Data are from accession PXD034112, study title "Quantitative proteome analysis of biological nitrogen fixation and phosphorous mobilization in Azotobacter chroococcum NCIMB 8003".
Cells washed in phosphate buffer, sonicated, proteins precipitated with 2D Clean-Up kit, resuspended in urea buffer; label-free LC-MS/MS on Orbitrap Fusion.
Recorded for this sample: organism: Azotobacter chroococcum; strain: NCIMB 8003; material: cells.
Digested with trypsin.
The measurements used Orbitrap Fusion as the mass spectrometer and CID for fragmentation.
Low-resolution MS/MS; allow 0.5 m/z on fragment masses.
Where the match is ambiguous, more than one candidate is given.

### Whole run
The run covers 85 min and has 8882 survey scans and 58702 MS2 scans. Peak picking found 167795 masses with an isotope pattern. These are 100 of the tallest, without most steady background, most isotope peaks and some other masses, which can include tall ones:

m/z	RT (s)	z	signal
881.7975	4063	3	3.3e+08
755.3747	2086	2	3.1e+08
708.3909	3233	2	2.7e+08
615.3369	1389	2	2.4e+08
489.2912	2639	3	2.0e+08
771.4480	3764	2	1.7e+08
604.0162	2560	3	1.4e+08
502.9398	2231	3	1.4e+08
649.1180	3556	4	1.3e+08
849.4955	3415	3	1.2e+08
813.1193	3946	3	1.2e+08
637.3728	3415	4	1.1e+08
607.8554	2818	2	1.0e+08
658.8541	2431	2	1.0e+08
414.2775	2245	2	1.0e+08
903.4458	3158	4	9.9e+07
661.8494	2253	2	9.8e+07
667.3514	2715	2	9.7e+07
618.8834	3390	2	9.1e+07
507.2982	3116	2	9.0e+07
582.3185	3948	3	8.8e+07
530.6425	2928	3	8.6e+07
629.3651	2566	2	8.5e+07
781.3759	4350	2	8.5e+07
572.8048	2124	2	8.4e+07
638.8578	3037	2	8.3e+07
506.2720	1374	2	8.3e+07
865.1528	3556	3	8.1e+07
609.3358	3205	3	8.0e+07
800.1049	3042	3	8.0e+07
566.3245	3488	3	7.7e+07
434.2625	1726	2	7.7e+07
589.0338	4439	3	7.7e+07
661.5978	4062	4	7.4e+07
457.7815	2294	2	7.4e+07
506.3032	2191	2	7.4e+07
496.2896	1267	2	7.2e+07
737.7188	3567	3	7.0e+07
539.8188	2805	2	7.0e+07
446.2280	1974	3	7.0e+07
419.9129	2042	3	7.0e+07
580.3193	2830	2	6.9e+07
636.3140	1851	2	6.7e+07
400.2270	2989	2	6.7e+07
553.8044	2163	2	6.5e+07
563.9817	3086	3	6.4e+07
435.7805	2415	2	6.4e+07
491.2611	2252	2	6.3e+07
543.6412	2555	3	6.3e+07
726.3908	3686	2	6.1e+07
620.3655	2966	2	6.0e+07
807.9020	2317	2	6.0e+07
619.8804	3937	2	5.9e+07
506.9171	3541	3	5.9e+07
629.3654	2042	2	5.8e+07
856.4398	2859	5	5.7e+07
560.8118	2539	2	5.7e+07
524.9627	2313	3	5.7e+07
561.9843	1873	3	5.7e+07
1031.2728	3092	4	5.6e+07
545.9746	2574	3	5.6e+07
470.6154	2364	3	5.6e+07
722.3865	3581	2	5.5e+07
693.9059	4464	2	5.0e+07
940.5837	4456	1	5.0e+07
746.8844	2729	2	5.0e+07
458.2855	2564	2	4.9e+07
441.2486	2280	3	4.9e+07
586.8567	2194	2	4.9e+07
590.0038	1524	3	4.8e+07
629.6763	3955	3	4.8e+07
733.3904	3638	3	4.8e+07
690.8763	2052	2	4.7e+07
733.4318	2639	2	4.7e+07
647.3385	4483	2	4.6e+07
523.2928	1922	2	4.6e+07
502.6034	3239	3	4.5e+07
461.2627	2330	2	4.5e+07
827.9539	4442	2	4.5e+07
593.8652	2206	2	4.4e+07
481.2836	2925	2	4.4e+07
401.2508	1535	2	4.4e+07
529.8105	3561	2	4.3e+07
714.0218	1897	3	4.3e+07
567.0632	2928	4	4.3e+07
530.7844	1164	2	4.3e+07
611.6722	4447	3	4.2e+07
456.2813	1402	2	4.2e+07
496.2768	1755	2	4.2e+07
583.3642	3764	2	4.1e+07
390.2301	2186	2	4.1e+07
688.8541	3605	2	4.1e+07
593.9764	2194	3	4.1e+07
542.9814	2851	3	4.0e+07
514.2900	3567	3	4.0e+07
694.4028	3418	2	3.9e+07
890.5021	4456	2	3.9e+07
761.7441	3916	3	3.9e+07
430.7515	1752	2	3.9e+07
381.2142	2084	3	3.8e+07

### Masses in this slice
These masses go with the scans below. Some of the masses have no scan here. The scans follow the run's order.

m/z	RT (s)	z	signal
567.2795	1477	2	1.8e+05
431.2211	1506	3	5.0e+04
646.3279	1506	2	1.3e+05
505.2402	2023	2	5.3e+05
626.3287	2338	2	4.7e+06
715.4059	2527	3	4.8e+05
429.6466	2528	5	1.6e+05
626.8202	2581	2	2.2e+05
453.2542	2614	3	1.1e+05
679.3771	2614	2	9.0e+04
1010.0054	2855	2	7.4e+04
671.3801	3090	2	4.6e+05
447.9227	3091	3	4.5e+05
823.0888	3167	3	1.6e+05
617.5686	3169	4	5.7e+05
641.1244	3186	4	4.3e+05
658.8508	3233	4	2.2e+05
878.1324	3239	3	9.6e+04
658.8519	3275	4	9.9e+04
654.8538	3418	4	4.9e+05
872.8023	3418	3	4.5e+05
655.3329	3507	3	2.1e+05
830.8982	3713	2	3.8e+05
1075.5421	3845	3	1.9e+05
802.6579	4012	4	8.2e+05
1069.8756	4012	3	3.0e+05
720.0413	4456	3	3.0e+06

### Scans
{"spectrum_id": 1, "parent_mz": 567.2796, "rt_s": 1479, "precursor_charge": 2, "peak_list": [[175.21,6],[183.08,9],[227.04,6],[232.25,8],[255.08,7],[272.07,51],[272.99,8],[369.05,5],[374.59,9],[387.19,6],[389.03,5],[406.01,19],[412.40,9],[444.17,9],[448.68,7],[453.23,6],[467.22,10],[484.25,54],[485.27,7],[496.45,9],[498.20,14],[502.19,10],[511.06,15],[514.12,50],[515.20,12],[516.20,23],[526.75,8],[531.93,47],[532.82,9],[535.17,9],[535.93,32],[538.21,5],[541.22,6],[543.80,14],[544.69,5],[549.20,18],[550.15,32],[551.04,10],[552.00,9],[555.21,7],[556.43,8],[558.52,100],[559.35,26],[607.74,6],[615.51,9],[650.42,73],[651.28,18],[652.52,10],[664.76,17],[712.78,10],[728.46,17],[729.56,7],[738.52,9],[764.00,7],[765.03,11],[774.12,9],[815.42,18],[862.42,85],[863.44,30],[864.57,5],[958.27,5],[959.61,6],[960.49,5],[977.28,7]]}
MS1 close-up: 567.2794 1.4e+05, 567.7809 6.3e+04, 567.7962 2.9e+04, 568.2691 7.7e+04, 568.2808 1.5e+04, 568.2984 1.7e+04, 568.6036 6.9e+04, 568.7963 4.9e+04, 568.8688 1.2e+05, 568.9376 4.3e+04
Best hit: RDPDMISGSR - confident
Ion assignments:
- y1, 175.21
- b2-NH3, 255.08
- b2, 272.07
- b3, 369.05
- y4, 406.01
- b4-NH3, 467.22
- b4, 484.25
- b4 13C, 485.27
- y5-NH3, 502.19
- p-H2O(2+), 558.52
- y6, 650.42
- y6 13C, 651.28
- b6, 728.46
- b6 13C, 729.56
- b7, 815.42
- y8, 862.42
- y8 13C, 863.44
- y9, 977.28

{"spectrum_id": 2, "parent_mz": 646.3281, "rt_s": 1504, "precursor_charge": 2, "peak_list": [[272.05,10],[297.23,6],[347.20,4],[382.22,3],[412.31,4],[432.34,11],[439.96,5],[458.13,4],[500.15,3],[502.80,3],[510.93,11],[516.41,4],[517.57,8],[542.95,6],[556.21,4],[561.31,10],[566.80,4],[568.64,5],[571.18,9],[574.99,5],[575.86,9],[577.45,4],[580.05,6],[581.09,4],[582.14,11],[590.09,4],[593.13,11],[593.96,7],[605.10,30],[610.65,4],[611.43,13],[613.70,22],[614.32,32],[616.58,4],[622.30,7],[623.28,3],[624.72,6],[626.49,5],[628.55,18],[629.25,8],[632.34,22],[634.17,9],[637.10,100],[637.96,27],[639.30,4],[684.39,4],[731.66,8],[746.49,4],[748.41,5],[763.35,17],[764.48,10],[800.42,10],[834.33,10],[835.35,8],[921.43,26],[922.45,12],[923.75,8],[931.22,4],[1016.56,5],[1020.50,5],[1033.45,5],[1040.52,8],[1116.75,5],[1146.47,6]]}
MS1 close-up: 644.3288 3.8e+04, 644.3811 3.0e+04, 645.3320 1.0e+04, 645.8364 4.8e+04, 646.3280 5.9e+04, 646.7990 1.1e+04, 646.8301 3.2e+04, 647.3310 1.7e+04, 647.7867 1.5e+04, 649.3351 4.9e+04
Best hit: AAEVSAMAEREK - confident
Ion assignments:
- b3, 272.05
- y6(2+), 382.22
- y3, 432.34
- b5, 458.13
- y9(2+), 510.93
- y4, 561.31
- y5-H2O, 614.32
- y5, 632.34
- p-H2O(2+), 637.10
- y6, 763.35
- y6 13C, 764.48
- y7, 834.33
- y8, 921.43
- y8 13C, 922.45
- b10, 1016.56
- y9, 1020.50

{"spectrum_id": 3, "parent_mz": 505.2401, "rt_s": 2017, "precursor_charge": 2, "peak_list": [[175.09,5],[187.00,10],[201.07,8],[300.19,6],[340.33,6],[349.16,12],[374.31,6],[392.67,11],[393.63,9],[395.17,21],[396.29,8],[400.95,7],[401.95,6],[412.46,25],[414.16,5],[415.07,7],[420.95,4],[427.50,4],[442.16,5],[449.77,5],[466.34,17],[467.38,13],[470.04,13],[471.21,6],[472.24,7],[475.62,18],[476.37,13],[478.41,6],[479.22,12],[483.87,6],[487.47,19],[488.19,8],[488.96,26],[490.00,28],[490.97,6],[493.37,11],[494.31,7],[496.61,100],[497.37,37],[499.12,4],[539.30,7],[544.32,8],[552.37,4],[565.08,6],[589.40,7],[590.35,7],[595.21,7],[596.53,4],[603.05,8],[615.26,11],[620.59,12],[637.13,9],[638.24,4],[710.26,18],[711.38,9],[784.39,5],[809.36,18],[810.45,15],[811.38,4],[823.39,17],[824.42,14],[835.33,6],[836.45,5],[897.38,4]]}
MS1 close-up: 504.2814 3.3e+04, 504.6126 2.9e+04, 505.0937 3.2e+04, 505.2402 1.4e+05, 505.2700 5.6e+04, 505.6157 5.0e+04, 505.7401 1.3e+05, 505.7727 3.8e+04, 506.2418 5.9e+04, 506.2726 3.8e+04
Best hit: GELDEAGYR - confident
Ion assignments:
- y1, 175.09
- b2, 187.00
- b3, 300.19
- y3, 395.17
- y3 13C, 396.29
- y7(2+), 412.46
- b4, 415.07
- y4, 466.34
- p-H2O(2+), 496.61
- b5, 544.32
- y5, 595.21
- b6, 615.26
- y6, 710.26
- y6 13C, 711.38
- y7, 823.39
- b8, 835.33

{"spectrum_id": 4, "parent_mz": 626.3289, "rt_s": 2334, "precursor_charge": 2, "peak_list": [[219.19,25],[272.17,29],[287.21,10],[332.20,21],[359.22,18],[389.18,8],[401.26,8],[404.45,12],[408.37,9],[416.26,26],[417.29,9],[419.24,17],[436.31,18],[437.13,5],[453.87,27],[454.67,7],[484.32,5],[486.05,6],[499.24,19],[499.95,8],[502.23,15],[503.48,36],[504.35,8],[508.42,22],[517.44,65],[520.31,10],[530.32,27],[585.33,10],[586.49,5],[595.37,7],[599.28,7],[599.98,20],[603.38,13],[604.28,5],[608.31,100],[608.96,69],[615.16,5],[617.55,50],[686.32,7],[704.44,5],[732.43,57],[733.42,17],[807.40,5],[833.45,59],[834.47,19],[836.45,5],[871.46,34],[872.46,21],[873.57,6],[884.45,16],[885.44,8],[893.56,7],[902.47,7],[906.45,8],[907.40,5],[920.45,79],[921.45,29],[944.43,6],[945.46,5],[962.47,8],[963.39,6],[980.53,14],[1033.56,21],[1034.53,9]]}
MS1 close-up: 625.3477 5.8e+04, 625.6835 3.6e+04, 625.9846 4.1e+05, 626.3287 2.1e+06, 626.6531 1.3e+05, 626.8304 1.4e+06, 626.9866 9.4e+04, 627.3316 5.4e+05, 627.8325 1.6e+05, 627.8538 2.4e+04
Best hit: FALSTTTNGSPR - confident
Ion assignments:
- b2, 219.19
- y2, 272.17
- b3, 332.20
- y3, 359.22
- b4-H2O, 401.26
- y4, 416.26
- b4, 419.24
- b5-H2O, 502.23
- y10(2+), 517.44
- b5, 520.31
- y5, 530.32
- b6-H2O, 603.38
- b6-H2O 13C, 604.28
- p-H2O(2+), 617.55
- b7-H2O, 704.44
- y7, 732.43
- y7 13C, 733.42
- y8, 833.45
- y8 13C, 834.47
- b8, 836.45
- b9, 893.56
- y9-H2O, 902.47
- y9, 920.45
- y9 13C, 921.45
- b10-H2O, 962.47
- b10, 980.53
- y10, 1033.56
- y10 13C, 1034.53

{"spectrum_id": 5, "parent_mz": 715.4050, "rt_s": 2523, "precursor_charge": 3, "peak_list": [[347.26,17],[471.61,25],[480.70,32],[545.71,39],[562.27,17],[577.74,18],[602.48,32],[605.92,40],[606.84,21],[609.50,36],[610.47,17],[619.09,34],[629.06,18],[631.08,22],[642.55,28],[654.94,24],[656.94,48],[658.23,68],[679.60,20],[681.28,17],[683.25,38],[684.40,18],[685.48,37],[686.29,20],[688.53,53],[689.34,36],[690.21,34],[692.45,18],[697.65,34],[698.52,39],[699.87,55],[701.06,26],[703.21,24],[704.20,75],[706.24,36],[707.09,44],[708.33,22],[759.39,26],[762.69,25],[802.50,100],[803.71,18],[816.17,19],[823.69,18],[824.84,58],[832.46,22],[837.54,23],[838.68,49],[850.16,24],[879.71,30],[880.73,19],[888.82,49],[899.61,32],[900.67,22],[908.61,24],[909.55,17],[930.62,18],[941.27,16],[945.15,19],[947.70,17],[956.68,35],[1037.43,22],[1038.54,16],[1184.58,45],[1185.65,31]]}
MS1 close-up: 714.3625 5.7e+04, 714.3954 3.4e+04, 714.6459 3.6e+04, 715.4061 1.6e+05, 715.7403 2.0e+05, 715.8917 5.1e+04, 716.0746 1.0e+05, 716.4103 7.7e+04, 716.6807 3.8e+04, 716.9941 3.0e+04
Best hit: PGTIKPHTKFEAEVYVLSK - confident
Ion assignments:
- y3, 347.26
- b9(2+), 480.70
- y5, 609.50
- y5 13C, 610.47
- b11(2+), 619.09
- y11(2+), 656.94
- y18(3+), 683.25
- b14-H2O(2+), 759.39
- y14(2+), 824.84
- b8, 832.46
- y7, 837.54
- b15(2+), 850.16
- y15(2+), 888.82
- b16(2+), 899.61
- y8, 908.61
- y8 13C, 909.55
- y16(2+), 945.15
- y9, 1037.43
- y9 13C, 1038.54
- y10, 1184.58
- y10 13C, 1185.65

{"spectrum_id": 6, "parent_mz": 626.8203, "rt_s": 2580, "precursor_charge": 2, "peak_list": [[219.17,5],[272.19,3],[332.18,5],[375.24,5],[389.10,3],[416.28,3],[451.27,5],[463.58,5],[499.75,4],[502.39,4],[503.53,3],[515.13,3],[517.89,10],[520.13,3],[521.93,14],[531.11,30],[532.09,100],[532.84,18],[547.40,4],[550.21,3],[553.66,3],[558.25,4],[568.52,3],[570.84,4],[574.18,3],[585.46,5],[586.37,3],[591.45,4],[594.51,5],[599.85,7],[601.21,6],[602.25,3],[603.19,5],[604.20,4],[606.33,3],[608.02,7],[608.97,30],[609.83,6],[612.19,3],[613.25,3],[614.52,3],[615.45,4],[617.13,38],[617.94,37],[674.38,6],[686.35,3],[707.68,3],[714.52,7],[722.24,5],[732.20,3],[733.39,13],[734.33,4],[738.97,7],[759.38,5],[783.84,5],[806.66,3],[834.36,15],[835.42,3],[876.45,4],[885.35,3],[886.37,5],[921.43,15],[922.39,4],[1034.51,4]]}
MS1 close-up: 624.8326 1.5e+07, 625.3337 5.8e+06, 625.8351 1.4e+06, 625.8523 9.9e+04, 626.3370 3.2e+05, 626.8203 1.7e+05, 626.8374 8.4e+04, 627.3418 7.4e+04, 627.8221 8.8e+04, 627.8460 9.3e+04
Against scan 4, this peptide measures about 0.98 Da heavier. Shared peaks include that scan's b2, b3, b5, y2, y4 and y10(2+).
Best hit: FALSTTTN[Deamidated]GSPR - confident
Ion assignments:
- b2, 219.17
- y2, 272.19
- b3, 332.18
- y4, 416.28
- y10(2+), 517.89
- b5, 520.13
- y5, 531.11
- b6-H2O, 603.19
- b7, 722.24
- y7, 733.39
- y7 13C, 734.33
- y8, 834.36
- y8 13C, 835.42
- b9-H2O, 876.45
- y9, 921.43
- y9 13C, 922.39
- y10, 1034.51

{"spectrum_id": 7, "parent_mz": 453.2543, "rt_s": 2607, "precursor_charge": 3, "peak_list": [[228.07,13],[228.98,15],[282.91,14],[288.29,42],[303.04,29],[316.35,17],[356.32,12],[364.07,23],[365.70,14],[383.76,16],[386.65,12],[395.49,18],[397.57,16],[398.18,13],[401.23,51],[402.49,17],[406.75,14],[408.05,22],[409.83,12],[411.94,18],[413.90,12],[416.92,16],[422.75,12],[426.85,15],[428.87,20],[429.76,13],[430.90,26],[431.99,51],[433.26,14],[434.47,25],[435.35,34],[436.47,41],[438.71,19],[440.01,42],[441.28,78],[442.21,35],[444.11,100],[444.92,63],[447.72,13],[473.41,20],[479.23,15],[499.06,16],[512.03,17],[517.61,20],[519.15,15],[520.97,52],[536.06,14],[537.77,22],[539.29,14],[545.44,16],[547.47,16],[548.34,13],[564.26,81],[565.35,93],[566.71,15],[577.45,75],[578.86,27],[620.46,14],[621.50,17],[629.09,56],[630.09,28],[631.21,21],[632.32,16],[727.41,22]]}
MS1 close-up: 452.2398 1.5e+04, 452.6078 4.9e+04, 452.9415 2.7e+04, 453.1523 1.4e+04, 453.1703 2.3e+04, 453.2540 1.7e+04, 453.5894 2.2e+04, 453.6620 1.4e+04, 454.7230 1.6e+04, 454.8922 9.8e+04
Best hit: GM[Oxidation]INKAYYLLR - confident
Ion assignments:
- y2, 288.29
- b6(2+), 316.35
- y5(2+), 364.07
- y3, 401.23
- b4, 431.99
- b8(2+), 479.23
- y8(2+), 520.97
- y4, 564.26
- y9(2+), 577.45
- y5, 727.41

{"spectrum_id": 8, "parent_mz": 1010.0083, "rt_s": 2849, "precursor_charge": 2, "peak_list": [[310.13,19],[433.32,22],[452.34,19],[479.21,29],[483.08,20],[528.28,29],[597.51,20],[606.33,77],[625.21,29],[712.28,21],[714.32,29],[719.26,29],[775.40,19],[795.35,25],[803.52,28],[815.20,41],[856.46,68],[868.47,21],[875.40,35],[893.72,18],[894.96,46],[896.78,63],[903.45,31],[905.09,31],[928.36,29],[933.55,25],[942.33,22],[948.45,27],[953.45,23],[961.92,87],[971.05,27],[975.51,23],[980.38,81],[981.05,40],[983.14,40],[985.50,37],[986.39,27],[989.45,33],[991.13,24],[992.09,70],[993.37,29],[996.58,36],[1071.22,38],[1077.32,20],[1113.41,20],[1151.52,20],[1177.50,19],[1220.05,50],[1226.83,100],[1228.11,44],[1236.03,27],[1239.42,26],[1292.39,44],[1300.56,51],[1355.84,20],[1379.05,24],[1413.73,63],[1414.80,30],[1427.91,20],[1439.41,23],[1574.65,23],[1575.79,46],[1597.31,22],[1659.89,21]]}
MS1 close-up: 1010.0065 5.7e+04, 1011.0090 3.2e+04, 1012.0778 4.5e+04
Best hit: LTQSYAEIQEHLSEGASR - confident
Ion assignments:
- y6, 606.33
- y7, 719.26
- b7-H2O, 775.40
- y14(2+), 795.35
- y8, 856.46
- y17(2+), 953.45
- y9, 985.50
- y9 13C, 986.39
- y10, 1113.41
- y11, 1226.83
- b11, 1300.56
- b12, 1413.73
- b12 13C, 1414.80

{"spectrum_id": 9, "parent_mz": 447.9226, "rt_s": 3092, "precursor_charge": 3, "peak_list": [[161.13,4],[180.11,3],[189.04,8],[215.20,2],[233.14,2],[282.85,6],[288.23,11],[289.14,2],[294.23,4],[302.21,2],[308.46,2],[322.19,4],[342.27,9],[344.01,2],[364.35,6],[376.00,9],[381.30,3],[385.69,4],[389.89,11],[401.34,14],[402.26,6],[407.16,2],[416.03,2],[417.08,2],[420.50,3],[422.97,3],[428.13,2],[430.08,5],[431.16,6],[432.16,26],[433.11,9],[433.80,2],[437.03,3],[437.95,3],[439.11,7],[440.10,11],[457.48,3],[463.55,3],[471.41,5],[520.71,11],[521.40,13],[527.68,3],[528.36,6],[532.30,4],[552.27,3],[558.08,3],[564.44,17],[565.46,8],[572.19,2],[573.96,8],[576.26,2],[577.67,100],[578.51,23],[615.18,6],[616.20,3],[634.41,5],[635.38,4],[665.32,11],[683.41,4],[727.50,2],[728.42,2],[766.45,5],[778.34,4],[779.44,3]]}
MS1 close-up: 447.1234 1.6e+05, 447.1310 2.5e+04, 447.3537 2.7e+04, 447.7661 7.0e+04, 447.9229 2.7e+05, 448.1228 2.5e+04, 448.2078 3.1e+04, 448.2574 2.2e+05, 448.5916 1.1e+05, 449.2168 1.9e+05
Relative to scan 7, the neutral mass is about 16.00 Da lighter. The peaks in common include that scan's y2, y3, y4, y5, y8(2+) and y9(2+).
Best hit: GMINKAYYLLR - confident
Ion assignments:
- a2, 161.13
- b2, 189.04
- y2, 288.23
- b3, 302.21
- b7(2+), 389.89
- y3, 401.34
- y8(2+), 520.71
- y4, 564.44
- y4 13C, 565.46
- y9(2+), 577.67
- y5, 727.50
- b7, 778.34

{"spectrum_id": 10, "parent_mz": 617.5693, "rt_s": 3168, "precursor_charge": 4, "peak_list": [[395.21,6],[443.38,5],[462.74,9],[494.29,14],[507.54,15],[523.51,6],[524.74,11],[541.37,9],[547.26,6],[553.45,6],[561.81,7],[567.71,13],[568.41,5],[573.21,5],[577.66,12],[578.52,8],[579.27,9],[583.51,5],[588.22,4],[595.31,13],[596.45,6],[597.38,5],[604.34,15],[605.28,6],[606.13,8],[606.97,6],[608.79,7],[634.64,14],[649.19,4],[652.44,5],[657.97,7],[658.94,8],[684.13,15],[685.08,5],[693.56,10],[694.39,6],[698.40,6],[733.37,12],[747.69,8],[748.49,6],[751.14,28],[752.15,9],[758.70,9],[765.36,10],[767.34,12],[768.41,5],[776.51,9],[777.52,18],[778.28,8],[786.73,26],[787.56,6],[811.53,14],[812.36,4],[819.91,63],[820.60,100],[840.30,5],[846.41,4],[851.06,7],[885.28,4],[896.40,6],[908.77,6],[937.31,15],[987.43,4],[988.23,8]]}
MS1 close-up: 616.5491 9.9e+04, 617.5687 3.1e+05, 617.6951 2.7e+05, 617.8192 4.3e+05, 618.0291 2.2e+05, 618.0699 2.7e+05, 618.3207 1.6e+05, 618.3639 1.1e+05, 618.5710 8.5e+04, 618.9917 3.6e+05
Best hit: HGAEVTGDEADALRAKIESNLDR - confident
Ion assignments:
- b4, 395.21
- b5, 494.29
- b17(3+), 579.27
- b6, 595.31
- b6 13C, 596.45
- y5, 604.34
- y5 13C, 605.28
- b7, 652.44
- y11(2+), 657.97
- y18(3+), 658.94
- y12(2+), 693.56
- y6, 733.37
- b15(2+), 747.69
- y13(2+), 751.14
- b22(3+), 765.36
- b8, 767.34
- b8 13C, 768.41
- y14-H2O(2+) or y22(3+), 777.52
- y14(2+), 786.73
- b16(2+), 811.53
- y7, 846.41
- y15(2+), 851.06
- b9, 896.40
- y17(2+), 937.31

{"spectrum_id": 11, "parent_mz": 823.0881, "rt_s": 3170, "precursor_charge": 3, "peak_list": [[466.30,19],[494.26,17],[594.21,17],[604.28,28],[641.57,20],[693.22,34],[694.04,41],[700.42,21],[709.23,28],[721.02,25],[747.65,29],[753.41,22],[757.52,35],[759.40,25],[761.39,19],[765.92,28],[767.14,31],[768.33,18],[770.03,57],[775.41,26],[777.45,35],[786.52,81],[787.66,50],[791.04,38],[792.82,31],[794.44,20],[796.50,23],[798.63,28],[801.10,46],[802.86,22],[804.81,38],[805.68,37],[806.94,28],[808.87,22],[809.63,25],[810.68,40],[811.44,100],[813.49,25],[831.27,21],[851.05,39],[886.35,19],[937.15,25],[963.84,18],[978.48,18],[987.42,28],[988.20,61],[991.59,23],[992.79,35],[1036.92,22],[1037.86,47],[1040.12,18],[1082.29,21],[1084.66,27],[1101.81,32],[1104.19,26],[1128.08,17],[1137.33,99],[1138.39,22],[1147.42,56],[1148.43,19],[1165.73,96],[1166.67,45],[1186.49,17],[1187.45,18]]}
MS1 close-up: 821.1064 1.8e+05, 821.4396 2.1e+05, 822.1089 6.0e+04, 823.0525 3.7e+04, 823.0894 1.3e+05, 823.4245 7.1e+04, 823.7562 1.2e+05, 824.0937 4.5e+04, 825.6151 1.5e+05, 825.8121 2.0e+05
Same neutral mass as scan 10, in a different charge state and at about the same time. Shared peaks include that scan's b8, b15(2+), b16(2+), y5, y12(2+), y14(2+), y15(2+) and y17(2+).
Best hit: HGAEVTGDEADALRAKIESNLDR - confident
Ion assignments:
- b5, 494.26
- y5, 604.28
- y12(2+), 693.22
- b15(2+), 747.65
- b8, 767.14
- b8 13C, 768.33
- y22(3+) or y14-H2O(2+), 777.45
- y14(2+), 786.52
- b16(2+), 811.44
- y15(2+), 851.05
- y17(2+), 937.15
- y18(2+), 987.42
- y19(2+), 1036.92
- b11, 1082.29
- y20(2+), 1101.81
- y21(2+), 1137.33
- b22(2+), 1147.42
- y22(2+), 1165.73

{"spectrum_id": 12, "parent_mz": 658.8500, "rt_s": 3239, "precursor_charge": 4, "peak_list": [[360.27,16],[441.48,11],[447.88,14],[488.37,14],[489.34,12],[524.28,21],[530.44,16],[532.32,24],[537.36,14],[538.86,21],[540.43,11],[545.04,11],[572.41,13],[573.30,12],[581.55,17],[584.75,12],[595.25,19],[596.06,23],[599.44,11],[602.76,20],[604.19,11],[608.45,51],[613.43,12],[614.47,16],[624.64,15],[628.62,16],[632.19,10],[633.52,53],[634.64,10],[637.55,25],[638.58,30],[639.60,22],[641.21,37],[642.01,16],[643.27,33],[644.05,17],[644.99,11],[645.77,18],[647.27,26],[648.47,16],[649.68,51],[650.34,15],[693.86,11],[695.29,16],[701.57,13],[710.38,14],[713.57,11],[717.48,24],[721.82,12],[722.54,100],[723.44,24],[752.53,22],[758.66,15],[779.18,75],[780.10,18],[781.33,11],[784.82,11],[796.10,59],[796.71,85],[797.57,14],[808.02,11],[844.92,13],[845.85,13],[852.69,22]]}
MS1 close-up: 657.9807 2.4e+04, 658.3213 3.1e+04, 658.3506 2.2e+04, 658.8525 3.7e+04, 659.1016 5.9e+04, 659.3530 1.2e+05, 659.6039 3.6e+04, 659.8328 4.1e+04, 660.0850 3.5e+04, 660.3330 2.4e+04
Best hit: VM[Oxidation]LQKGQQFILDAALDKNAGDANR - confident
Ion assignments:
- y3 or b3, 360.27
- b4, 488.37
- y5, 532.32
- y12(2+), 608.45
- y7, 717.48
- y14(2+), 722.54
- y15(2+), 779.18
- y22(3+), 796.10
- y16(2+), 852.69

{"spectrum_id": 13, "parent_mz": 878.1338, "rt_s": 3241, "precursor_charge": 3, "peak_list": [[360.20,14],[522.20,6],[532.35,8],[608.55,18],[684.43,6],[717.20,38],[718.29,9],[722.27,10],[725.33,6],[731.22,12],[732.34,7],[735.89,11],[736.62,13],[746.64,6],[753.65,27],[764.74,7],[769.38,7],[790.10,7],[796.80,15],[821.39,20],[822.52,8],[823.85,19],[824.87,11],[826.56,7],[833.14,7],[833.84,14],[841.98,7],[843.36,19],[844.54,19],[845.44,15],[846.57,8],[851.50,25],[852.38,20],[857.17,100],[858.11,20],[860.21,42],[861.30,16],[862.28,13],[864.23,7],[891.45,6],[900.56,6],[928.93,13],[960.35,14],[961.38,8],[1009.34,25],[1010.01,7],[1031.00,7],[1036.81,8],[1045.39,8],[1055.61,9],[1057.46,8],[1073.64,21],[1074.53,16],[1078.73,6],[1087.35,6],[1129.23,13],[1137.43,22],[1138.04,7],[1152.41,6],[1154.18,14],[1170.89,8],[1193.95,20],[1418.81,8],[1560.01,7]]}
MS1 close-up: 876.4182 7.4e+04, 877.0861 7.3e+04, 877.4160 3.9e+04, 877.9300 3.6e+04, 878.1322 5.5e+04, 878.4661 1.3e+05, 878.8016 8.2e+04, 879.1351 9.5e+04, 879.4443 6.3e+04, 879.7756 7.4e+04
The same neutral mass as scan 12, at another charge and at about the same time. Recurring here: scan 12's y5, y7, y12(2+) and y14(2+).
Best hit: VM[Oxidation]LQKGQQFILDAALDKNAGDANR - confident
Ion assignments:
- y3 or b3, 360.20
- y5, 532.35
- y12(2+), 608.55
- y7, 717.20
- y7 13C, 718.29
- y14(2+), 722.27
- b13-H2O(2+), 735.89
- y9, 960.35
- y9 13C, 961.38
- y19(2+), 1009.34
- y10-H2O, 1055.61
- y10, 1073.64
- y10 13C, 1074.53
- y21(2+) or b21(2+), 1137.43
- y22(2+), 1193.95
- b14, 1560.01

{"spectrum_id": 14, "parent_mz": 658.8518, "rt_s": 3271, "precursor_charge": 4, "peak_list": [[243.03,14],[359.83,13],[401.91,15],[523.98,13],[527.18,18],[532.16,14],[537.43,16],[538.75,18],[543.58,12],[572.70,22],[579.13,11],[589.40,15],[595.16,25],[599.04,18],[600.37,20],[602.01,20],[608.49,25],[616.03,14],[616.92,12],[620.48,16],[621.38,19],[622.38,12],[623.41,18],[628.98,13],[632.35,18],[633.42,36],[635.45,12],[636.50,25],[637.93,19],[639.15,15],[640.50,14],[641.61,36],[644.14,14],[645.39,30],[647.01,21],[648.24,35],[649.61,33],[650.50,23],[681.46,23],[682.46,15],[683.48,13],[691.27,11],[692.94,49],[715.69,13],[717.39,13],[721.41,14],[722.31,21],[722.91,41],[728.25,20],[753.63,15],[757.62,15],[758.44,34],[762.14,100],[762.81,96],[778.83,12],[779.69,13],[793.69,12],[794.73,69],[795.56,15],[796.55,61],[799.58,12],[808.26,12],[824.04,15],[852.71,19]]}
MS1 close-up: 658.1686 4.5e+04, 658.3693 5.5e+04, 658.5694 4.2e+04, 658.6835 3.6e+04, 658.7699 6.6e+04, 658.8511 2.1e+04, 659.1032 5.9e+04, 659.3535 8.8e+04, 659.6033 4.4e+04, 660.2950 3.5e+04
The same neutral mass as scan 13, at another charge and at about the same time. Shared peaks include scan 13's y5, y7, y12(2+) and y14(2+).
Best hit: VM[Oxidation]LQKGQQFILDAALDKNAGDANR - confident
Ion assignments:
- y5, 532.16
- y12(2+), 608.49
- y7, 717.39
- y14(2+), 722.31
- y21(3+) or b21(3+), 758.44
- y15(2+), 778.83
- y16(2+), 852.71

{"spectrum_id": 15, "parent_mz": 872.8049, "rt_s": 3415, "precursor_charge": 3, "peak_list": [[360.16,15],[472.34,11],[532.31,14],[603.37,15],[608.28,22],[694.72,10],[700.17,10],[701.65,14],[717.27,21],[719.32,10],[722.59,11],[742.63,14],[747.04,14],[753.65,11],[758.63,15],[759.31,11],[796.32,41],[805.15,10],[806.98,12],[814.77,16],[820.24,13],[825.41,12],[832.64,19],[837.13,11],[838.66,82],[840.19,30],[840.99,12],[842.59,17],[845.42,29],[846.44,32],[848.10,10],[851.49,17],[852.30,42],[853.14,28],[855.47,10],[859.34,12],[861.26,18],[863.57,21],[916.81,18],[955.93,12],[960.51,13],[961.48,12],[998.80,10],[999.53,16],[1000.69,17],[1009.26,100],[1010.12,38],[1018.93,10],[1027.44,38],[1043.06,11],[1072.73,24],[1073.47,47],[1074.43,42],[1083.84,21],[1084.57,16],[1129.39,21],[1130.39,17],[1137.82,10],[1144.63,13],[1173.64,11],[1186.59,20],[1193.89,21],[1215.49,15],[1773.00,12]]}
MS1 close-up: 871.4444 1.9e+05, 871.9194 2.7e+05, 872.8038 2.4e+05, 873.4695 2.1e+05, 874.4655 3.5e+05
Compared with scan 12, this peptide measures about 15.98 Da lighter. Shared peaks include scan 12's y5, y7, y12(2+), y14(2+), y16(2+) and y22(3+). Moved by the same mass: scan 12's b4 to 472.34.
Best hit: VMLQKGQQFILDAALDKNAGDANR - confident
Ion assignments:
- y3, 360.16
- b4, 472.34
- y5, 532.31
- y6, 603.37
- y12(2+), 608.28
- y7-NH3, 700.17
- b12(2+), 701.65
- y7, 717.27
- y14(2+), 722.59
- y21(3+), 758.63
- y22(3+), 796.32
- y8, 845.42
- y16(2+), 852.30
- y17(2+), 916.81
- y9, 960.51
- y19(2+), 1009.26
- b19(2+), 1043.06
- y10, 1073.47
- b21(2+), 1129.39
- y11, 1144.63
- b10, 1173.64
- y22(2+), 1193.89
- y12, 1215.49

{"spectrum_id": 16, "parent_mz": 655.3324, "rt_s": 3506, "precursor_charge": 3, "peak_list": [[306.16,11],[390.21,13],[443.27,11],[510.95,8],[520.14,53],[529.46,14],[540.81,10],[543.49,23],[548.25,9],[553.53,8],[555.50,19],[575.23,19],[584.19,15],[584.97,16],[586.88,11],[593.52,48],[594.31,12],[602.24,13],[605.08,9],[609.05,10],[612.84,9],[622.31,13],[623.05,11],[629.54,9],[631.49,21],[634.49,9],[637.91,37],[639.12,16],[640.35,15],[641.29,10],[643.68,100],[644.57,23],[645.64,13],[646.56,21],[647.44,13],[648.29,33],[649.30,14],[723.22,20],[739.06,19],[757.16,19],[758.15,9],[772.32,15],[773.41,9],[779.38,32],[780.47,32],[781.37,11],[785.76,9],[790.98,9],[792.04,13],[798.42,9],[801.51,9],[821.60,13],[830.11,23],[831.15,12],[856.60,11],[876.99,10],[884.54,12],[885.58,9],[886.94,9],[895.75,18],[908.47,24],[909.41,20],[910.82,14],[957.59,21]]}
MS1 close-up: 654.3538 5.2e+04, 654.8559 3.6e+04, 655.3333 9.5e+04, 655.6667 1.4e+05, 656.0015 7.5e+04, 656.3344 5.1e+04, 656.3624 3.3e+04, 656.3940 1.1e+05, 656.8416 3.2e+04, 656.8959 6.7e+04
Best hit: VAERLDLSTAEMQDVMR - confident
Ion assignments:
- y2, 306.16
- y4, 520.14
- y9(2+), 540.81
- b11(2+), 593.52
- y5, 648.29
- y5 13C, 649.30
- y6, 779.38
- b14(2+), 780.47
- b15(2+), 830.11
- b8, 884.54
- b16(2+), 895.75
- y7, 908.47

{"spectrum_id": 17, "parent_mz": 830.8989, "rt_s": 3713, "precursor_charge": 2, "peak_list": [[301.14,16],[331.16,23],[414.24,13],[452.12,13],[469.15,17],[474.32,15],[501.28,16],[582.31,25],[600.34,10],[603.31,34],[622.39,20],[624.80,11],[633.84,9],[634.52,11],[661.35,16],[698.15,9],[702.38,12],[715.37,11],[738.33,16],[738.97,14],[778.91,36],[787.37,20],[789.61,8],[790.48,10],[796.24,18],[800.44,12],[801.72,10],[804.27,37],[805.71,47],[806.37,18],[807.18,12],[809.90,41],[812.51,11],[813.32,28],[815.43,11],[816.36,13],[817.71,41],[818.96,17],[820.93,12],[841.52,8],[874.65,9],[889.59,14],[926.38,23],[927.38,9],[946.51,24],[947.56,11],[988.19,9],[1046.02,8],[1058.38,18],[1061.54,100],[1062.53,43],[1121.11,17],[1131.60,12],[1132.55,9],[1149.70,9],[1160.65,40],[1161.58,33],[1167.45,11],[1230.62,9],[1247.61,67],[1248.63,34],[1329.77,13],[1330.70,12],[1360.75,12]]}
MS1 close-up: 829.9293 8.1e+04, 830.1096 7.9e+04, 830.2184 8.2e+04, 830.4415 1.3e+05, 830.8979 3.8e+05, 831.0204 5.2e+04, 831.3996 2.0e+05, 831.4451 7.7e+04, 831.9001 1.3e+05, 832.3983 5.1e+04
Best hit: NADLSVDEDVEDLAR - confident
Ion assignments:
- b3, 301.14
- b4, 414.24
- y4, 474.32
- b5, 501.28
- b6-H2O, 582.31
- b6, 600.34
- y5, 603.31
- y6, 702.38
- b7, 715.37
- y7-NH3, 800.44
- y7, 817.71
- y8, 946.51
- y8 13C, 947.56
- b10, 1058.38
- y9, 1061.54
- y9 13C, 1062.53
- y10, 1160.65
- y10 13C, 1161.58
- y11-NH3, 1230.62
- y11, 1247.61
- y11 13C, 1248.63
- y12, 1360.75

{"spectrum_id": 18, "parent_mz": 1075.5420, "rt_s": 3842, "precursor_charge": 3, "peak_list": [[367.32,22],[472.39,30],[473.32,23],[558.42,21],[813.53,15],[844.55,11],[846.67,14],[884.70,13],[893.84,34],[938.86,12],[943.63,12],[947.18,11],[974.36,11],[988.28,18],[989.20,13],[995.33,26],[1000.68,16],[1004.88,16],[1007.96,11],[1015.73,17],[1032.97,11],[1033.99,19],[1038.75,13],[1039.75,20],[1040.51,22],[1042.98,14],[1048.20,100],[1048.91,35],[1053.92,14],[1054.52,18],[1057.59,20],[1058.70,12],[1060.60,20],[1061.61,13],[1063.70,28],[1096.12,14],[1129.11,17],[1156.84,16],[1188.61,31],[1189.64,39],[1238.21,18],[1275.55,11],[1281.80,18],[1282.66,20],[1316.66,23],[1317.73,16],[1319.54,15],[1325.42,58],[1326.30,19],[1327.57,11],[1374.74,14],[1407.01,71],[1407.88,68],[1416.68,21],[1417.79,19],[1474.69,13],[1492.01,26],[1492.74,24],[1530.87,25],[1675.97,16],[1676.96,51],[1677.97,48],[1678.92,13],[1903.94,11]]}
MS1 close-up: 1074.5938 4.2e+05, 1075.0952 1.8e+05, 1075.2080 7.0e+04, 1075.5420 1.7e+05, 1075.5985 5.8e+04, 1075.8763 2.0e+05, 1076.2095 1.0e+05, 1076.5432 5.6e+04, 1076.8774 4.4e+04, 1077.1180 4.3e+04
Best hit: QLGIYSSVGQLYEPVDKDQVM[Oxidation]FYREDK via the M+1 peak - confident
Ion assignments:
- y14(2+), 893.84
- b18-H2O(2+) or b25(3+), 988.28
- y16(2+), 1039.75
- y17(2+), 1096.12
- y19(2+), 1188.61
- y20(2+), 1238.21
- y21(2+), 1281.80
- y22(2+), 1325.42
- y23(2+), 1407.01
- y11, 1474.69
- y25(2+), 1492.01

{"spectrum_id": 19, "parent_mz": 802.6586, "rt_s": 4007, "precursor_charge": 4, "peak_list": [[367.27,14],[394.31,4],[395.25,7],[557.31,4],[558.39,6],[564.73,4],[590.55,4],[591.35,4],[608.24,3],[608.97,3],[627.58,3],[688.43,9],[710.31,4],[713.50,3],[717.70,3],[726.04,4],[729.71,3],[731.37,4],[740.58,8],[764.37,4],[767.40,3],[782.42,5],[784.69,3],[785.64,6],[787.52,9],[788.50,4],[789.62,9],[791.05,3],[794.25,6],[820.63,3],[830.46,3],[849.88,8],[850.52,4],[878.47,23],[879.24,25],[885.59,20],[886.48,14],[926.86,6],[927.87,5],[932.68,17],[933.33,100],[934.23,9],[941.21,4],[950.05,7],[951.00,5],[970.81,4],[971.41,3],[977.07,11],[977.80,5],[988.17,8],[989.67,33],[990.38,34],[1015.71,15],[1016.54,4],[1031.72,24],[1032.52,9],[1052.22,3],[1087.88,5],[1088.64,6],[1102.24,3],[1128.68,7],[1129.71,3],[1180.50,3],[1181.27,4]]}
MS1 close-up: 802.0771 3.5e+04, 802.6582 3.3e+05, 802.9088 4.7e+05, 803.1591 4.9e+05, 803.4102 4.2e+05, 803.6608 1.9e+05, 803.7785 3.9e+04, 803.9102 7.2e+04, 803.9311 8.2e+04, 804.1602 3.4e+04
Best hit: QLGIYSSVGQLYEPVDKDQVMFYREDK - confident
Ion assignments:
- b4-H2O, 394.31
- b4-NH3, 395.25
- b5-H2O, 557.31
- y16(3+), 688.43
- y5, 710.31
- b7-H2O, 731.37
- y12(2+) or y19(3+), 787.52
- b8-H2O, 830.46
- y22(3+), 878.47
- y14(2+), 885.59
- y15(2+), 950.05
- y25(3+), 989.67
- y16(2+), 1031.72
- b11-H2O, 1128.68
- b11-H2O 13C, 1129.71

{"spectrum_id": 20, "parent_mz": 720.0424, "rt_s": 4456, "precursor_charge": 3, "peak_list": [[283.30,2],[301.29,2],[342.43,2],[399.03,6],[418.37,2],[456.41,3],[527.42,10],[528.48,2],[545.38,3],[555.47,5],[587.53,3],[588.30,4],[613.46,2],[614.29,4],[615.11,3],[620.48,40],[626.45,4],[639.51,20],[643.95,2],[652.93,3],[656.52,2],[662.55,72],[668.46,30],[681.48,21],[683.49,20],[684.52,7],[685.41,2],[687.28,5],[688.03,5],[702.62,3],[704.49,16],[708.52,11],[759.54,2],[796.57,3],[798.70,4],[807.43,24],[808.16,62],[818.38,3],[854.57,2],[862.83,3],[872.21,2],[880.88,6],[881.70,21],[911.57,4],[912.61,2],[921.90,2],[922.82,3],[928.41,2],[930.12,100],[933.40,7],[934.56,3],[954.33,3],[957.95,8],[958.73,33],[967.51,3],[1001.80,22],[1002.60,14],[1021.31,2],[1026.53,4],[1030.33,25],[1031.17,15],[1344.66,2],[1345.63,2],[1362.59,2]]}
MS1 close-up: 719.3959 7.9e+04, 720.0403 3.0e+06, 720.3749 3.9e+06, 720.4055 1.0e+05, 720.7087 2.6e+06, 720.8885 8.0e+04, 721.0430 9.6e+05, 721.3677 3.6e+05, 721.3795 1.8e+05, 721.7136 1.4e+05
Best hit: VGSGPFPTELFDDIGAHLASK - confident
Ion assignments:
- b4, 301.29
- y4, 418.37
- y9(2+), 456.41
- b6-H2O, 527.42
- b6-H2O 13C, 528.48
- b6, 545.38
- y5, 555.47
- y11(2+), 587.53
- y17(3+), 620.48
- y6, 626.45
- y12(2+), 643.95
- y19(3+), 668.46
- y7, 683.49
- y7 13C, 684.52
- y13(2+), 708.52
- y8, 796.57
- y15(2+), 807.43
- y16(2+), 880.88
- y9, 911.57
- y9 13C, 912.61
- y18(2+), 957.95
- b10-H2O, 967.51
- y19(2+), 1001.80
- y10, 1026.53
- y20(2+), 1030.33
- b13-H2O, 1344.66
- b13-H2O 13C, 1345.63
- b13, 1362.59

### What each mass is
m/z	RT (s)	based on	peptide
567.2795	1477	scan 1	RDPDMISGSR
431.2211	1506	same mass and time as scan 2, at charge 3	AAEVSAMAEREK
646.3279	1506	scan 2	AAEVSAMAEREK
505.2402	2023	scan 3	GELDEAGYR
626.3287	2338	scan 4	FALSTTTNGSPR
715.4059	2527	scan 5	PGTIKPHTKFEAEVYVLSK
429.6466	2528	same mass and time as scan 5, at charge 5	PGTIKPHTKFEAEVYVLSK
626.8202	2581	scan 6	FALSTTTN[Deamidated]GSPR
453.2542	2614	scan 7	GM[Oxidation]INKAYYLLR
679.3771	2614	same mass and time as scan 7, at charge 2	GM[Oxidation]INKAYYLLR
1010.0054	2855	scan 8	LTQSYAEIQEHLSEGASR
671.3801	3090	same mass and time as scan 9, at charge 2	GMINKAYYLLR
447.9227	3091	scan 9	GMINKAYYLLR
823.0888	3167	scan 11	HGAEVTGDEADALRAKIESNLDR
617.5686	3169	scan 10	HGAEVTGDEADALRAKIESNLDR
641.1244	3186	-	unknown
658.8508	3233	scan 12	VM[Oxidation]LQKGQQFILDAALDKNAGDANR
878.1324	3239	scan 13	VM[Oxidation]LQKGQQFILDAALDKNAGDANR
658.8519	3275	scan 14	VM[Oxidation]LQKGQQFILDAALDKNAGDANR
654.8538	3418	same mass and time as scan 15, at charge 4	VMLQKGQQFILDAALDKNAGDANR
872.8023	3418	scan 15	VMLQKGQQFILDAALDKNAGDANR
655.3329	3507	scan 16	VAERLDLSTAEMQDVMR
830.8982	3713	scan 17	NADLSVDEDVEDLAR
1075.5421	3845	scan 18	QLGIYSSVGQLYEPVDKDQVM[Oxidation]FYREDK via the M+1 peak
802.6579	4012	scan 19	QLGIYSSVGQLYEPVDKDQVMFYREDK
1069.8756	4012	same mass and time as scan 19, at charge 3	QLGIYSSVGQLYEPVDKDQVMFYREDK
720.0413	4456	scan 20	VGSGPFPTELFDDIGAHLASK